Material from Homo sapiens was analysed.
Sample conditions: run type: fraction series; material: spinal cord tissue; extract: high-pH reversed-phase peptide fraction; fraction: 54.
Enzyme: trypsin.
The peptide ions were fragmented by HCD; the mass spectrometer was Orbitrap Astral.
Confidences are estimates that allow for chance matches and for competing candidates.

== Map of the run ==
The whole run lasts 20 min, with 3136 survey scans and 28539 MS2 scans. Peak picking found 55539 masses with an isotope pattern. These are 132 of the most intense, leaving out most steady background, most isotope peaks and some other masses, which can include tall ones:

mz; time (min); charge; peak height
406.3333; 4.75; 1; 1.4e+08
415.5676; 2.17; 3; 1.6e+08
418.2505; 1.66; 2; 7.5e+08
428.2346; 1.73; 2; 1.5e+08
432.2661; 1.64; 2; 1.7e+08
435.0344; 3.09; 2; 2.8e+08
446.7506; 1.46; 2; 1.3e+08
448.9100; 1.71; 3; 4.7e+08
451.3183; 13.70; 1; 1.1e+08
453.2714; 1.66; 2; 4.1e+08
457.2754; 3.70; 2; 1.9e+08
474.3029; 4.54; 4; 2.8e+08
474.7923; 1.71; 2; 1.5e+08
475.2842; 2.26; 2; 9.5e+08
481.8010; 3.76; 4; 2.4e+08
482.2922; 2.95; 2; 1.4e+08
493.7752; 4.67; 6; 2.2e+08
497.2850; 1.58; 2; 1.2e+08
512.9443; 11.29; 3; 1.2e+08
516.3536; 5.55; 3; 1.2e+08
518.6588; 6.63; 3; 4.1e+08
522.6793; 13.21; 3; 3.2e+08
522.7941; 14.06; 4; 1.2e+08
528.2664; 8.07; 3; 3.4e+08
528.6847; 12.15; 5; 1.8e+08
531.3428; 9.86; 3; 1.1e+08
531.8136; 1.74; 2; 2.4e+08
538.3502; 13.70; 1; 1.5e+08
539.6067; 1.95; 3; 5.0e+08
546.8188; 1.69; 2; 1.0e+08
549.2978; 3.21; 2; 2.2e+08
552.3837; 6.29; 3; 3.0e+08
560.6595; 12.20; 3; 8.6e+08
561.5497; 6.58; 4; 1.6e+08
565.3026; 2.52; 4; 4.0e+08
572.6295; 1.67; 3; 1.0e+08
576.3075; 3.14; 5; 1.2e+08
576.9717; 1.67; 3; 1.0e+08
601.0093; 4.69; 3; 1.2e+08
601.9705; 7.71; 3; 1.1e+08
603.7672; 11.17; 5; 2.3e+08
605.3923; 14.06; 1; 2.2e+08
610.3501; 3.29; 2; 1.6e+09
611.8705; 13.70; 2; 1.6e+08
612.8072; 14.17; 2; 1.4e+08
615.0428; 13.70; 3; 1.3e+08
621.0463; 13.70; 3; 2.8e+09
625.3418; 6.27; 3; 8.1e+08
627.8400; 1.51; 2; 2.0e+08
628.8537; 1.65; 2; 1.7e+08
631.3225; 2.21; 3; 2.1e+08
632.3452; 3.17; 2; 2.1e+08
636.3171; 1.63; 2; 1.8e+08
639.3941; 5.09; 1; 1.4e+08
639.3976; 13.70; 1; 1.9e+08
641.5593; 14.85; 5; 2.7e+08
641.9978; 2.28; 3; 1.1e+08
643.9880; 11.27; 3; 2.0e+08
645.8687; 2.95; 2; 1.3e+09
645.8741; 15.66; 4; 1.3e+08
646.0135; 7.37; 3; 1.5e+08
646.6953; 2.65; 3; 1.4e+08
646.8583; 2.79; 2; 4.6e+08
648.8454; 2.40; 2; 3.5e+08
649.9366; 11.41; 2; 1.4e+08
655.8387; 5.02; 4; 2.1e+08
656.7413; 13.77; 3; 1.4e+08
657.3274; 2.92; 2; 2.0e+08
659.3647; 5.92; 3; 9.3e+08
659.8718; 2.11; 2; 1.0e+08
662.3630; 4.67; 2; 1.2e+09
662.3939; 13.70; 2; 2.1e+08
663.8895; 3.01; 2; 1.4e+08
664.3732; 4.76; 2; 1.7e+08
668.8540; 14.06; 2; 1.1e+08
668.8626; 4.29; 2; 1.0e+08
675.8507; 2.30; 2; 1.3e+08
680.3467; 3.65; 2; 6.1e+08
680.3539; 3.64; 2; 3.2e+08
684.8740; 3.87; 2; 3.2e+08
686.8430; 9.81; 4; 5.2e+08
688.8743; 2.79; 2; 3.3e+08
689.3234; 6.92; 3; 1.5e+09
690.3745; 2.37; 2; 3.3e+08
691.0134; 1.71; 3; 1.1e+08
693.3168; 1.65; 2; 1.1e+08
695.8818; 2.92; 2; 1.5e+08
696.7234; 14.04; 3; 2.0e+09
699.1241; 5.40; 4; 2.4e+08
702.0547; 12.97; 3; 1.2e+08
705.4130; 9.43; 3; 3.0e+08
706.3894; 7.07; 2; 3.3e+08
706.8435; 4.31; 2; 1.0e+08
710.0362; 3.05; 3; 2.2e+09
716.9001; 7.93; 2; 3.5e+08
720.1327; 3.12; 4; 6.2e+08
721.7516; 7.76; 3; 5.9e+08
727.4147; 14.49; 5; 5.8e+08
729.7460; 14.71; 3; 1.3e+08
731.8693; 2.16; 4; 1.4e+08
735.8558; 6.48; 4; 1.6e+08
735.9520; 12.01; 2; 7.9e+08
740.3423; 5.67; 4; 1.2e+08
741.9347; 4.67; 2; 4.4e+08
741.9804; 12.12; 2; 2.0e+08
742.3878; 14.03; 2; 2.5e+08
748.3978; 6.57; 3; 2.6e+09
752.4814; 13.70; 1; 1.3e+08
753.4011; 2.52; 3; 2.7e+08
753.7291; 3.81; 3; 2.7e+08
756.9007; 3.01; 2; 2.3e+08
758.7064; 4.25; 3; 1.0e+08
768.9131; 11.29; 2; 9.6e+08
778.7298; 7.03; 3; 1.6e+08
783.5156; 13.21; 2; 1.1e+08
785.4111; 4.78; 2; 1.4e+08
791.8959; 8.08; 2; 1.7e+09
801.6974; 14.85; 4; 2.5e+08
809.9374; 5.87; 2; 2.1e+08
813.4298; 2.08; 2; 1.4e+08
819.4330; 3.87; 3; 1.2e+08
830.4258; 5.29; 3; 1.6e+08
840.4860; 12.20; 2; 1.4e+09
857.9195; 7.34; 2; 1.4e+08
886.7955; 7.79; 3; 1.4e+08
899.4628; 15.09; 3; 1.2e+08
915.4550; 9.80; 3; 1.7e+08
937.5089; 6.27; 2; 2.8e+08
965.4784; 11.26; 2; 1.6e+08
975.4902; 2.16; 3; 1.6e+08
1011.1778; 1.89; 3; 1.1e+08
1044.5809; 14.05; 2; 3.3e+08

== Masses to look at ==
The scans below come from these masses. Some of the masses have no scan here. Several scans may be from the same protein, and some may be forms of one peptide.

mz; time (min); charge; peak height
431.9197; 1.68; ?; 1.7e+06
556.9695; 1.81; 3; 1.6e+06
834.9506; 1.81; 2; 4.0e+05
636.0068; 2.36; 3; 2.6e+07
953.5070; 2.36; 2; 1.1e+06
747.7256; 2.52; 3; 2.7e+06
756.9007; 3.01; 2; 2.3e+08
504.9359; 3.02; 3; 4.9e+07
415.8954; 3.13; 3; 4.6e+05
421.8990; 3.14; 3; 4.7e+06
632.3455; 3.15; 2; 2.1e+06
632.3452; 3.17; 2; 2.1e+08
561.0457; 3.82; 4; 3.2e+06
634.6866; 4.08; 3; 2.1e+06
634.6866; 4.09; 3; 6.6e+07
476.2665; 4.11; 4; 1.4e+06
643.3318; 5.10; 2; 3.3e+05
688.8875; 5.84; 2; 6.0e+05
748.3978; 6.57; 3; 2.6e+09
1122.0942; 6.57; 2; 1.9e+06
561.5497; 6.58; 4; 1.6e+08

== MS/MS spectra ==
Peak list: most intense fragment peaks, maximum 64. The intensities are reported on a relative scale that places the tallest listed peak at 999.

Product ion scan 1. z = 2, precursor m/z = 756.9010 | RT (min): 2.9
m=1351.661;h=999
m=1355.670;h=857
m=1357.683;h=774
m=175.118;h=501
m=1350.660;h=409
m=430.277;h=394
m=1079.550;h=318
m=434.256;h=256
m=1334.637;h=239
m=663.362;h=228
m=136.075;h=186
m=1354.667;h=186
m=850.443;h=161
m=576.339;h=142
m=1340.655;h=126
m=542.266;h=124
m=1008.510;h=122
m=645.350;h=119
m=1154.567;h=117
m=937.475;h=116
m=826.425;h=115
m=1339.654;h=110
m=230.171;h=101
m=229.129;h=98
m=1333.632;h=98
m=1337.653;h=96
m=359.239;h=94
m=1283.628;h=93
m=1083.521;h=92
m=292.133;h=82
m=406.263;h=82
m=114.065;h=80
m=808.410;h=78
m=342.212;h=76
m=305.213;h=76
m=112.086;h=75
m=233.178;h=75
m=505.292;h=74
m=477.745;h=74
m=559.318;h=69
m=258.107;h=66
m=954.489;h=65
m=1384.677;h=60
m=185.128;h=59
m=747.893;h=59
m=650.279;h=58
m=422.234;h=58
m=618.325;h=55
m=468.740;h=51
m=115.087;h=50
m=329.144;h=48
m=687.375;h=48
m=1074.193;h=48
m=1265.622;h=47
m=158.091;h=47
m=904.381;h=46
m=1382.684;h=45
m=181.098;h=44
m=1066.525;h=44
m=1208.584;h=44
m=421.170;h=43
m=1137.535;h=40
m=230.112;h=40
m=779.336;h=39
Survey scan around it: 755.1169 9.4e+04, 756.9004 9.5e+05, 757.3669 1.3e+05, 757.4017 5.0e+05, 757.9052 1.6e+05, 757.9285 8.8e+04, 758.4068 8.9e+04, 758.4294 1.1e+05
Annotated peaks:
y1 175.118
y3 359.239
y4 430.277
y5 559.318
y6 687.375
y7 850.443
y8 937.475
y9 1008.510
y10 1079.550
b1 434.256
b2 505.292
b3 576.339
b4 663.362
b5 826.425
b6 954.489
b7 1083.521
b8 1154.567
y1-17 158.091
y2-17 229.129
y3-17 342.212
b4-18 645.350
b5-18 808.410
b8-17 1137.535
a1 406.263
precursor-18(2+) 747.893
internal-AAS 230.112
internal-QEA 329.144
internal-YQE 421.170
immonium R-17 112.086
immonium Y 136.075
intact tag 305.213
Assignment: (tmtpro)-EAASYQEALAR
Conf.: 99%

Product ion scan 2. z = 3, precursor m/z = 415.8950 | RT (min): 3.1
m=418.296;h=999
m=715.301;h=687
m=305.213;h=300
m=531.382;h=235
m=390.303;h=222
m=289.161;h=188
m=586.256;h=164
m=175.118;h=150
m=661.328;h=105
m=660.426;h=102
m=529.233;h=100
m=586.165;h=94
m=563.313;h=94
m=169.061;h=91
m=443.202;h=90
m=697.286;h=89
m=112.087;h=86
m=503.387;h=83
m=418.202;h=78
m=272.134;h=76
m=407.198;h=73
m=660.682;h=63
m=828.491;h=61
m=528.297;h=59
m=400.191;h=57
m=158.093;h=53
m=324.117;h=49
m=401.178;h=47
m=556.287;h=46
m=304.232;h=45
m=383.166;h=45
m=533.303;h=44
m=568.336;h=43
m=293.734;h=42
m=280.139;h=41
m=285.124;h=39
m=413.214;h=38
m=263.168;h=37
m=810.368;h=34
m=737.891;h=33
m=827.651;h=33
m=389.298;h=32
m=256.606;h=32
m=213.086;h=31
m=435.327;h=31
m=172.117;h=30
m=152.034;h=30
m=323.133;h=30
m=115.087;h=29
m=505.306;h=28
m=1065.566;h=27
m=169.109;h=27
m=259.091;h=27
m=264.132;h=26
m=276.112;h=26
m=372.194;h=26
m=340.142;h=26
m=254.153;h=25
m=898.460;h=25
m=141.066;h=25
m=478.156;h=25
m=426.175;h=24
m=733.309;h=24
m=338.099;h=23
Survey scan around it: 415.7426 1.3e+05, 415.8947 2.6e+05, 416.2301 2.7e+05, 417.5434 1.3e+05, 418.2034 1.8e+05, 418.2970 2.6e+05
Annotated peaks:
y1 175.118
y2 289.161
y3 418.202
y4 529.233
y5 586.256
y6 715.301
b1 418.296
b2 531.382
b3 660.426
y1-17 158.093
y2-17 272.134
y3-18 400.191
y3-17 401.178
y4-17(2+) 256.606
y6-18 697.286
y7-18 810.368
a1 390.303
a2 503.387
internal-GE(-h2o)-28 141.066
internal-GE(-h2o) 169.061
immonium R-17 112.087
intact tag 305.213
Assignment: (tmtpro)-LLEGE(-h2o)ENR
Conf.: 75%
Runners-up: (tmtpro)-LLEGEE(-h2o)NR (10%)

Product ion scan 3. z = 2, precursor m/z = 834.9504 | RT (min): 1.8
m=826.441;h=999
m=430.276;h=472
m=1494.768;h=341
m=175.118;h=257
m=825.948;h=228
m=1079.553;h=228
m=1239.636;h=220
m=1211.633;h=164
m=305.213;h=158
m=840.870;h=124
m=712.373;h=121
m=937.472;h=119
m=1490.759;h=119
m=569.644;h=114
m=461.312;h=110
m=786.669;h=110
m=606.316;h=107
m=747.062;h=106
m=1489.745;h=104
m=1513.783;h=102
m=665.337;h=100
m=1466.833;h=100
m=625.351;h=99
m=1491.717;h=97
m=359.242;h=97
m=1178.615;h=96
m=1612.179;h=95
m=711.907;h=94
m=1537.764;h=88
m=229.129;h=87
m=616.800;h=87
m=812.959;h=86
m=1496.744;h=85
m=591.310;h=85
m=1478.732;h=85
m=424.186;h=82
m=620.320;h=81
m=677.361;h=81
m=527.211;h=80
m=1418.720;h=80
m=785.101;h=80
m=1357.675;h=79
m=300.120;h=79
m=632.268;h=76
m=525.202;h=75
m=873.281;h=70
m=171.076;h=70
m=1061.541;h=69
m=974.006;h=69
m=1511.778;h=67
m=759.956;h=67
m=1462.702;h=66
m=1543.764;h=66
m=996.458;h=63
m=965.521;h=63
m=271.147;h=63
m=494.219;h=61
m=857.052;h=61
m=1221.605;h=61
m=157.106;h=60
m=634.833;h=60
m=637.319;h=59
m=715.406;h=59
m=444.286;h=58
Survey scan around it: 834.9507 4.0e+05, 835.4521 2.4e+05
Relative to scan 1, the neutral mass is about 156.10 Da heavier. The peaks in common include scan 1's y1, y3, y4, y8 and y10. Moved by the same mass: scan 1's b7 to 1239.636 (b8 here).
Annotated peaks:
y1 175.118
y3 359.242
y4 430.276
y8 937.472
y10 1079.553
b1 461.312
b8 1239.636
b8(2+) 620.320
b10(2+) 712.373
b11 1494.768
y2-17 229.129
y10-18 1061.541
b4-17 715.406
b8-18 1221.605
a8 1211.633
precursor-18(2+) 825.948
precursor-17(2+) 826.441
intact tag 305.213
Assignment: (tmtpro)-REAASYQEALAR
Conf.: 99%

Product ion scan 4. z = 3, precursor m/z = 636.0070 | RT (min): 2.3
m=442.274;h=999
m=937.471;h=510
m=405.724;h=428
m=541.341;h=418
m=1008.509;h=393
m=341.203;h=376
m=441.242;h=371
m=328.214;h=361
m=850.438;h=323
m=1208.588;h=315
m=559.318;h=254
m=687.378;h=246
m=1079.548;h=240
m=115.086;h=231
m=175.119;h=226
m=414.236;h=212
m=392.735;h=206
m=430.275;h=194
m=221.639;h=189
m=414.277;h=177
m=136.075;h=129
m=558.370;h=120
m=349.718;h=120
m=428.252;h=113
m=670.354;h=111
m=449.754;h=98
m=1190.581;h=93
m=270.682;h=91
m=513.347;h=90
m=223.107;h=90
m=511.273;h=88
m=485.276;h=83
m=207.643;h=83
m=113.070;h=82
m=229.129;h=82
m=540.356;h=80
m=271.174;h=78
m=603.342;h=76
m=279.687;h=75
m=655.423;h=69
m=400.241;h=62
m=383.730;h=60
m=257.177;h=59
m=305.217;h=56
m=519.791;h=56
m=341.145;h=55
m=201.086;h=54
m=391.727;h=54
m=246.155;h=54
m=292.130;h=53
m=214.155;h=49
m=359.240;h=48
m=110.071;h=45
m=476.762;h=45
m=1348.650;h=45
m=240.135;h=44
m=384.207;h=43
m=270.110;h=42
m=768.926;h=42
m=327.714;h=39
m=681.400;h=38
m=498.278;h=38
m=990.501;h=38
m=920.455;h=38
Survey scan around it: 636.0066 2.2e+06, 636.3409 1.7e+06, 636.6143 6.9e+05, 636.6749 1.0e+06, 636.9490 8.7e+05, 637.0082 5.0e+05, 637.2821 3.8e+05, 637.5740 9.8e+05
Against scan 3, the neutral mass is about 237.11 Da heavier. Recurring here: scan 3's y1, y3, y4, y8 and y10.
Annotated peaks:
y1 175.119
y2 246.155
y3 359.240
y4 430.275
y5 559.318
y6 687.378
y7 850.438
y8 937.471
y9 1008.509
y10 1079.548
y11 1208.588
b1 442.274
b1(2+) 221.639
b2 541.341
b2(2+) 271.174
b3(2+) 349.718
b4(2+) 414.236
b5(2+) 449.754
b6(2+) 485.276
y2-17 229.129
y6-17 670.354
y8-17 920.455
y9-18 990.501
y11-18 1190.581
y12-17 1348.650
b3-17 681.400
b3-17(2+) 341.203
b4-17(2+) 405.724
b5-17(2+) 441.242
b6-17(2+) 476.762
b7-18(2+) 519.791
a1 414.277
a2 513.347
internal-EA 201.086
internal-YQ 292.130
immonium H 110.071
immonium Y 136.075
Assignment: (tmtpro)-HVR(cit)EAASYQEALAR
Conf.: 90%

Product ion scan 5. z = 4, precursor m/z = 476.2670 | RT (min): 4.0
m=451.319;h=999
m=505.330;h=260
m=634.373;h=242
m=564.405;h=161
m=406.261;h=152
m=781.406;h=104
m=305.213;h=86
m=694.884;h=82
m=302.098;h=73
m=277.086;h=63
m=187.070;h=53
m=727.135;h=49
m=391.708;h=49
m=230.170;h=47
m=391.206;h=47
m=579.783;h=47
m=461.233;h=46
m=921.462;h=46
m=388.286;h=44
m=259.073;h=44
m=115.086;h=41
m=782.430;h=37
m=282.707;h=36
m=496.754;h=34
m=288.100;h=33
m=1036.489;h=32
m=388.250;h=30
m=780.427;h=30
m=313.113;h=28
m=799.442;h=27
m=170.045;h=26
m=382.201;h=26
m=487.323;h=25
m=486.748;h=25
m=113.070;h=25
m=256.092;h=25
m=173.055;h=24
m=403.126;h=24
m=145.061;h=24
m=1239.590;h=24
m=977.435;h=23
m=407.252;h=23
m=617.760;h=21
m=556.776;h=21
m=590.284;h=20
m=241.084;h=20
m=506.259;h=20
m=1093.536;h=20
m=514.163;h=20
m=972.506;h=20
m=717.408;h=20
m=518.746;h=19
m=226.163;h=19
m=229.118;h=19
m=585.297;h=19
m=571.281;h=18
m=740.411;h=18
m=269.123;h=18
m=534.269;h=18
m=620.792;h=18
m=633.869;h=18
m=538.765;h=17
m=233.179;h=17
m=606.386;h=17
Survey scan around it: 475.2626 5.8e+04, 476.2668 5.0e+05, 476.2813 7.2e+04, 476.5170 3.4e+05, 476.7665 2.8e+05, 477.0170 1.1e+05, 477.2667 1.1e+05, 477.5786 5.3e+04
Annotated peaks:
y1 451.319
y1(2+) 226.163
y2 564.405
y2(2+) 282.707
b1 406.261
b2 505.330
b3 634.373
b4 781.406
b8 1239.590
y4-17(2+) 388.250
b2-18 487.323
b4-64 717.408
b5-17 921.462
b5-17(2+) 461.233
b6-17 1036.489
b6-17(2+) 518.746
internal-DG-28 145.061
internal-DG 173.055
internal-GE 187.070
internal-VE 229.118
internal-EM(ox)-18 259.073
internal-EM(ox) 277.086
internal-DGE 302.098
intact tag 305.213
Assignment: (tmtpro)-TVEM(ox)R(cit)DGEVIK(tmtpro)
Conf.: 90%

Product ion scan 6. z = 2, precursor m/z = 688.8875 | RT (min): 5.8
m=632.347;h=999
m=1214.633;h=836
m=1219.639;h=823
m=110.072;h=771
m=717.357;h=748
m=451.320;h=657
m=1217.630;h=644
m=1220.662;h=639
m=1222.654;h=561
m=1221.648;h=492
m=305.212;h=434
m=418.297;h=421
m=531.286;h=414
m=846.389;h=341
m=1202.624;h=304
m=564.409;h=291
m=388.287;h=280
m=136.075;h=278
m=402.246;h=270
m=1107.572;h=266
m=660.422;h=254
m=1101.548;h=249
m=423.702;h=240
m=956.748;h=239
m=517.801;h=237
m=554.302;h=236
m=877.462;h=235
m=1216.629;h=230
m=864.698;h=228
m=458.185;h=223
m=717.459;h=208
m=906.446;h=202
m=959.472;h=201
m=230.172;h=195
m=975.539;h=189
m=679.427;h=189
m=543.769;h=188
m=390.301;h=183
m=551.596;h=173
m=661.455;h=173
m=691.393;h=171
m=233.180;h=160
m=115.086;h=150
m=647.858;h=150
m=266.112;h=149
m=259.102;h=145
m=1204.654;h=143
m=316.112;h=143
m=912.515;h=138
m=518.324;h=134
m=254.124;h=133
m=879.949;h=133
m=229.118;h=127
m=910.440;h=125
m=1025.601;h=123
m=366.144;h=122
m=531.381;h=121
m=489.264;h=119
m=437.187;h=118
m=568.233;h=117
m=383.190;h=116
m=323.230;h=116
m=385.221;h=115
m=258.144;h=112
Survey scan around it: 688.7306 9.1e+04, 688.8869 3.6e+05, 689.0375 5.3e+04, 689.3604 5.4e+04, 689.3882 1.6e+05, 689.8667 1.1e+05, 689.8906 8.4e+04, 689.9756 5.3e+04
Annotated peaks:
y3 402.246
y4 531.286
y6 717.357
y7 846.389
y7(2+) 423.702
y8 959.472
b1 418.297
b2 531.381
b3 660.422
b4 717.459
b6 975.539
y3-17 385.221
a1 390.301
internal-EGE 316.112
intact tag 305.212
Assignment: (tmtpro)-LLEGEENRI
Conf.: 99%

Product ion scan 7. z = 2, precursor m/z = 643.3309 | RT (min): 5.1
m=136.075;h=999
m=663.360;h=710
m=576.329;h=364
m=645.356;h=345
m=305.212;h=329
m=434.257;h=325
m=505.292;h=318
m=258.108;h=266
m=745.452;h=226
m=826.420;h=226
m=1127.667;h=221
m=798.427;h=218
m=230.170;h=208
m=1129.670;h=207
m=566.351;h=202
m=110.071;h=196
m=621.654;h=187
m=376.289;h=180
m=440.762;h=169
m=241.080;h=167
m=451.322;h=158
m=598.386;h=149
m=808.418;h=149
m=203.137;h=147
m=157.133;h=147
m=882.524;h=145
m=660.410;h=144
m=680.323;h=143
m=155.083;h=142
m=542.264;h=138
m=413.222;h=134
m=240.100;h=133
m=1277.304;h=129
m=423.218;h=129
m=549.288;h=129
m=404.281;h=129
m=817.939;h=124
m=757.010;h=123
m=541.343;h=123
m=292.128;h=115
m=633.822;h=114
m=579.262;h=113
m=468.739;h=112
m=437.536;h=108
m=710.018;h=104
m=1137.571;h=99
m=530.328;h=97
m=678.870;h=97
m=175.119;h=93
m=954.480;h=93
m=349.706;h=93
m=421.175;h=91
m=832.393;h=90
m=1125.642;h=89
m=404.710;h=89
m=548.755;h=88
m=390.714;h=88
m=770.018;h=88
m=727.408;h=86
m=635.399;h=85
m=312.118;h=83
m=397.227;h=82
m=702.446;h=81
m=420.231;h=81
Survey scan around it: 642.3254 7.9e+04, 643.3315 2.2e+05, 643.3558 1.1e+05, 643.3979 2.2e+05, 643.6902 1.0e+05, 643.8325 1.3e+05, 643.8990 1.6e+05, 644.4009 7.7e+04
Compared with scan 1, the neutral mass is about 227.14 Da lighter. Shared peaks include scan 1's b1, b2, b3, b4, b5 and b6. Shifted by that mass: scan 1's y4 to 203.137 (y2 here).
Annotated peaks:
y2 203.137
b1 434.257
b2 505.292
b3 576.329
b4 663.360
b5 826.420
b6 954.480
b5-18 808.418
a5 798.427
immonium Y 136.075
intact tag 305.212
Assignment: (tmtpro)-EAASYQEAL
Conf.: 99%

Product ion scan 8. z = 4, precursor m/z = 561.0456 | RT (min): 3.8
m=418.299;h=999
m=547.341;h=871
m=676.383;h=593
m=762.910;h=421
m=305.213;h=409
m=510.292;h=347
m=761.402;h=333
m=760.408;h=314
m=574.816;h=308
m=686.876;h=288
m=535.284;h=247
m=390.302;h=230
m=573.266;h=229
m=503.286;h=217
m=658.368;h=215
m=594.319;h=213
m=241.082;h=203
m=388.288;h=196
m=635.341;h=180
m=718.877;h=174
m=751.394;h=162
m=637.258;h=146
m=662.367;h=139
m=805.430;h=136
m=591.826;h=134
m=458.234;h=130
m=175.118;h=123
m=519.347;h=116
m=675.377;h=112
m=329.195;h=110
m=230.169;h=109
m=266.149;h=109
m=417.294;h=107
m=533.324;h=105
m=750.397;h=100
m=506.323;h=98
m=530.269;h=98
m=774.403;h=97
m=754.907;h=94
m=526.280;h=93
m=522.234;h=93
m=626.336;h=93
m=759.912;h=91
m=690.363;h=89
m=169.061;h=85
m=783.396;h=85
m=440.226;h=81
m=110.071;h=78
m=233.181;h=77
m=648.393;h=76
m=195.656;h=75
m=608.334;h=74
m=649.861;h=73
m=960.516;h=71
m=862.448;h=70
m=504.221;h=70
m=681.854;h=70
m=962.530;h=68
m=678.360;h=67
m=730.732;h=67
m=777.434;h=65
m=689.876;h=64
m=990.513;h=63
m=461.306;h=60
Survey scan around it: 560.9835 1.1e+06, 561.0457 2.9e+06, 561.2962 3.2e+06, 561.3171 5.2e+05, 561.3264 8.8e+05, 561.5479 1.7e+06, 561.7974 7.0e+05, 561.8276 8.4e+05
Annotated peaks:
y1 175.118
y4 522.234
y5 637.258
y6(2+) 535.284
y7(2+) 591.826
y8(2+) 626.336
y9(2+) 690.363
y10(2+) 718.877
y11(2+) 783.396
b1 418.299
b2 547.341
b3 676.383
b4 805.430
b5 862.448
b6 990.513
y3-64 329.195
y4-64 458.234
y4-18 504.221
y5-64 573.266
y6-64(2+) 503.286
y6-18(2+) 526.280
y9-17(2+) 681.854
y10-64(2+) 686.876
y11-64(2+) 751.394
y11-18(2+) 774.403
b3-18 658.368
a1 390.302
a2 519.347
a3 648.393
a4 777.434
intact tag 305.213
Assignment: (tmtpro)-LEEEGQS(-h2o)LK(tmtpro)DEM(ox)AR
Conf.: 90%

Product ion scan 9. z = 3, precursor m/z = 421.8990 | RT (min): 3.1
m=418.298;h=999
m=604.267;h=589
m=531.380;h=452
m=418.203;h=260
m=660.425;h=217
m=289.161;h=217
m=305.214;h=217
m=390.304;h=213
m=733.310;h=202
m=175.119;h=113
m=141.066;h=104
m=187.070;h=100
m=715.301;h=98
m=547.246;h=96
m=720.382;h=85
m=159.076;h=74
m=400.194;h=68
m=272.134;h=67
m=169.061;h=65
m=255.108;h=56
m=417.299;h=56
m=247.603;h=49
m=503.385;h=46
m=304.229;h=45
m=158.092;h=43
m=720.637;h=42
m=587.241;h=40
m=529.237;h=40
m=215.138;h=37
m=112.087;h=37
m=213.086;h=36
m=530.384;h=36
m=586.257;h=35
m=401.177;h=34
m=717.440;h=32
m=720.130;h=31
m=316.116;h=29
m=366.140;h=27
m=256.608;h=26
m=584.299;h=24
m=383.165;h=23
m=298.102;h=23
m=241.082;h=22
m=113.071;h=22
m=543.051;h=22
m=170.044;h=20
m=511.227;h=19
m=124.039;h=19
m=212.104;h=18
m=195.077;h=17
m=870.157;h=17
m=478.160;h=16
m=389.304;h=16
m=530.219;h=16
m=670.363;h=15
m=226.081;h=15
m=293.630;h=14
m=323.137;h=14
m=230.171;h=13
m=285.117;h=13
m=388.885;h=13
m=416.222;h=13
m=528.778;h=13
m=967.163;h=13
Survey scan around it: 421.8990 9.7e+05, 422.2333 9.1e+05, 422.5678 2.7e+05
Against scan 6, this peptide measures about 113.09 Da lighter. Recurring here: that scan's b1, b2 and b3. Moved by the same mass: that scan's y3 to 289.161 (y2 here), y4 to 418.203 (y3 here), y6 to 604.267 (y5 here), y7 to 733.310 (y6 here).
Annotated peaks:
y1 175.119
y2 289.161
y3 418.203
y4 547.246
y5 604.267
y6 733.310
b1 418.298
b2 531.380
b3 660.425
b4 717.440
y1-17 158.092
y2-17 272.134
y3-18 400.194
y3-17 401.177
y4-18 529.237
y4-17 530.219
y5-18 586.257
y5-17 587.241
y5-18(2+) 293.630
y6-18 715.301
a1 390.304
a2 503.385
precursor-17(3+) 416.222
internal-EG-28 159.076
internal-EG-18 169.061
internal-EG 187.070
internal-EGE-18 298.102
internal-EGE 316.116
immonium R-17 112.087
intact tag 305.214
Assignment: (tmtpro)-LLEGEENR
Conf.: 99%

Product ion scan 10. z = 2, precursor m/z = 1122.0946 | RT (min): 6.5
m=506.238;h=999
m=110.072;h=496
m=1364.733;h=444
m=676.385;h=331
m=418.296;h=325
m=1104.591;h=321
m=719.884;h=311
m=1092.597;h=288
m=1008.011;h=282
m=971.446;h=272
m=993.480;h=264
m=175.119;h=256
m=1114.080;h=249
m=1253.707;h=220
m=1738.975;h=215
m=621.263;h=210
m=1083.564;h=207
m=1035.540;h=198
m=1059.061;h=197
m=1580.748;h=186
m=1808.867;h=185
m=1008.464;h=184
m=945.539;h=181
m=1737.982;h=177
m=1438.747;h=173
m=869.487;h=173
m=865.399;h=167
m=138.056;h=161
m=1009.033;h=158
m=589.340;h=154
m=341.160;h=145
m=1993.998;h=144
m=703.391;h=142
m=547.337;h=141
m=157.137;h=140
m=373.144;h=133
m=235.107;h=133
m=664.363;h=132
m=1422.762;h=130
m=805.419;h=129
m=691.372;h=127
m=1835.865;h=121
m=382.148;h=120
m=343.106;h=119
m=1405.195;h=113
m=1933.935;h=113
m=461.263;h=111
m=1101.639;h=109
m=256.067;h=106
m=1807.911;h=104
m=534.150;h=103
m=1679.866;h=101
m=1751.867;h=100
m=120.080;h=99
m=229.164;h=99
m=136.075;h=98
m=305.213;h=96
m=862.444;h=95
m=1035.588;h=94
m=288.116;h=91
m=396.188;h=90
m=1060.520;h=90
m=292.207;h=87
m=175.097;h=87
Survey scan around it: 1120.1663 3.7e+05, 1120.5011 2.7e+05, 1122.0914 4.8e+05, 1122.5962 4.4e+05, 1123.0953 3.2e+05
Against scan 8, this peptide measures about 2.02 Da heavier. Recurring here: scan 8's b1, b2, b3, b4, b5 and y1. Moved by the same mass, divided by the ion's charge: that scan's y9(2+) to 691.372, y10(2+) to 719.884.
Annotated peaks:
y1 175.119
y4 506.238
y5 621.263
y8 1253.707
y9(2+) 691.372
y10 1438.747
y10(2+) 719.884
b1 418.296
b2 547.337
b3 676.385
b4 805.419
b5 862.444
b10 1737.982
b10(2+) 869.487
y6-18 1035.540
y9-17 1364.733
y13-18 1807.911
y13-17 1808.867
b7-17 1060.520
intact tag 305.213
b10 M+1 1738.975
Assignment: (tmtpro)-LEEEGQSLK(tmtpro)DEMAR
Conf.: 99%

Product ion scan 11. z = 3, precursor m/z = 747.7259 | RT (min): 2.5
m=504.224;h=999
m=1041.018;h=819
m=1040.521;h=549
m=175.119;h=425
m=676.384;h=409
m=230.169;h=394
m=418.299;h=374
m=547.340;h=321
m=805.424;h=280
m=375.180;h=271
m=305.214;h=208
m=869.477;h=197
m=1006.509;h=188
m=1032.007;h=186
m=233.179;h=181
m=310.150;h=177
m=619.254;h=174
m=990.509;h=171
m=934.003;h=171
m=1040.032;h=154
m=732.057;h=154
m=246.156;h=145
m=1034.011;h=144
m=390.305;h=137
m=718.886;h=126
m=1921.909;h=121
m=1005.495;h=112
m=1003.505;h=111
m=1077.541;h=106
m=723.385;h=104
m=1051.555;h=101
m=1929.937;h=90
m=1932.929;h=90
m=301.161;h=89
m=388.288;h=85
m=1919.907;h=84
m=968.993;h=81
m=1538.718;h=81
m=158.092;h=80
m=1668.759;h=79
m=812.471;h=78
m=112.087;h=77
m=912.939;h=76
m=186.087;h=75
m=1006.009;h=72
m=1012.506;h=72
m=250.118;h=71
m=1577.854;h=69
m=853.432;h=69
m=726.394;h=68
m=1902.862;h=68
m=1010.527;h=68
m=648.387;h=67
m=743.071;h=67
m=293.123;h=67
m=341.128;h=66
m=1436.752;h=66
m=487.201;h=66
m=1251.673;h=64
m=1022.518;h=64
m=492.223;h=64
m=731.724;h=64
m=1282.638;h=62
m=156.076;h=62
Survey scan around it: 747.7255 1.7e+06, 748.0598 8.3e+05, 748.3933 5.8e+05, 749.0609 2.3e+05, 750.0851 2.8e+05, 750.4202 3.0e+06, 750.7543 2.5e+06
Same neutral mass as scan 8, at another charge. A modification may sit on another residue here, which would move the fragments between the two sites. Recurring here: that scan's b1, b2, b3, b4, b6, y1 and y10(2+).
Annotated peaks:
y1 175.119
y2 246.156
y4 504.224
y5 619.254
y6 1051.555
y8 1251.673
y10 1436.752
y10(2+) 718.886
b1 418.299
b2 547.340
b3 676.384
b4 805.424
b6 990.509
b7 1077.541
b10(2+) 869.477
y1-17 158.092
y3-18 375.180
y4-17 487.201
a1 390.305
a3 648.387
precursor-64(3+) 726.394
internal-GQ 186.087
immonium R-17 112.087
intact tag 305.214
Assignment: (tmtpro)-LEEEGQSLK(tmtpro)DE(-h2o)M(ox)AR
Conf.: 80%

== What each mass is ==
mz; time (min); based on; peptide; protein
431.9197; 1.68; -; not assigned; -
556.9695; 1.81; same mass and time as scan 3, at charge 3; (tmtpro)-REAASYQEALAR; GFAP
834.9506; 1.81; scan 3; (tmtpro)-REAASYQEALAR; GFAP
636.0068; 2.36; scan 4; (tmtpro)-HVR(cit)EAASYQEALAR; GFAP
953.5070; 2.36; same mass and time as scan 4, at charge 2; (tmtpro)-HVR(cit)EAASYQEALAR; GFAP
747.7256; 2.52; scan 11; (tmtpro)-LEEEGQSLK(tmtpro)DE(-h2o)M(ox)AR (uncertain); GFAP, if the peptide is right
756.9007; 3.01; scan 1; (tmtpro)-EAASYQEALAR; GFAP
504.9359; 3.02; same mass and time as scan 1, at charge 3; (tmtpro)-EAASYQEALAR; GFAP
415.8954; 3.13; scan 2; (tmtpro)-LLEGE(-h2o)ENR (site uncertain); GFAP
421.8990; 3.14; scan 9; (tmtpro)-LLEGEENR; GFAP
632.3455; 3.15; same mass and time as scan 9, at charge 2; (tmtpro)-LLEGEENR; GFAP
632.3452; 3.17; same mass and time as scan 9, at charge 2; (tmtpro)-LLEGEENR; GFAP
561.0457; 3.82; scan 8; (tmtpro)-LEEEGQS(-h2o)LK(tmtpro)DEM(ox)AR; GFAP
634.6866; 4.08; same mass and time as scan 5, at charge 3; (tmtpro)-TVEM(ox)R(cit)DGEVIK(tmtpro); GFAP
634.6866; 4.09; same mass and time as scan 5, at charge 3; (tmtpro)-TVEM(ox)R(cit)DGEVIK(tmtpro); GFAP
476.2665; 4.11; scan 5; (tmtpro)-TVEM(ox)R(cit)DGEVIK(tmtpro); GFAP
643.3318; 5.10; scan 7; (tmtpro)-EAASYQEAL; GFAP
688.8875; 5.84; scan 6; (tmtpro)-LLEGEENRI; GFAP
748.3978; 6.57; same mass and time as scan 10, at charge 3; (tmtpro)-LEEEGQSLK(tmtpro)DEMAR; GFAP
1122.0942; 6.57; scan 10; (tmtpro)-LEEEGQSLK(tmtpro)DEMAR; GFAP
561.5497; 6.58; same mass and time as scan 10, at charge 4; (tmtpro)-LEEEGQSLK(tmtpro)DEMAR; GFAP

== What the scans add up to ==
- Scans 1, 2, 3, 4, 5, 6, 7, 8, 9 and 10: 8 peptides of Glial fibrillary acidic protein (GFAP, P14136). These scans cover residues 317-344, 369-377 and 412-422 of its 432 residues. Scan 11 may belong here too.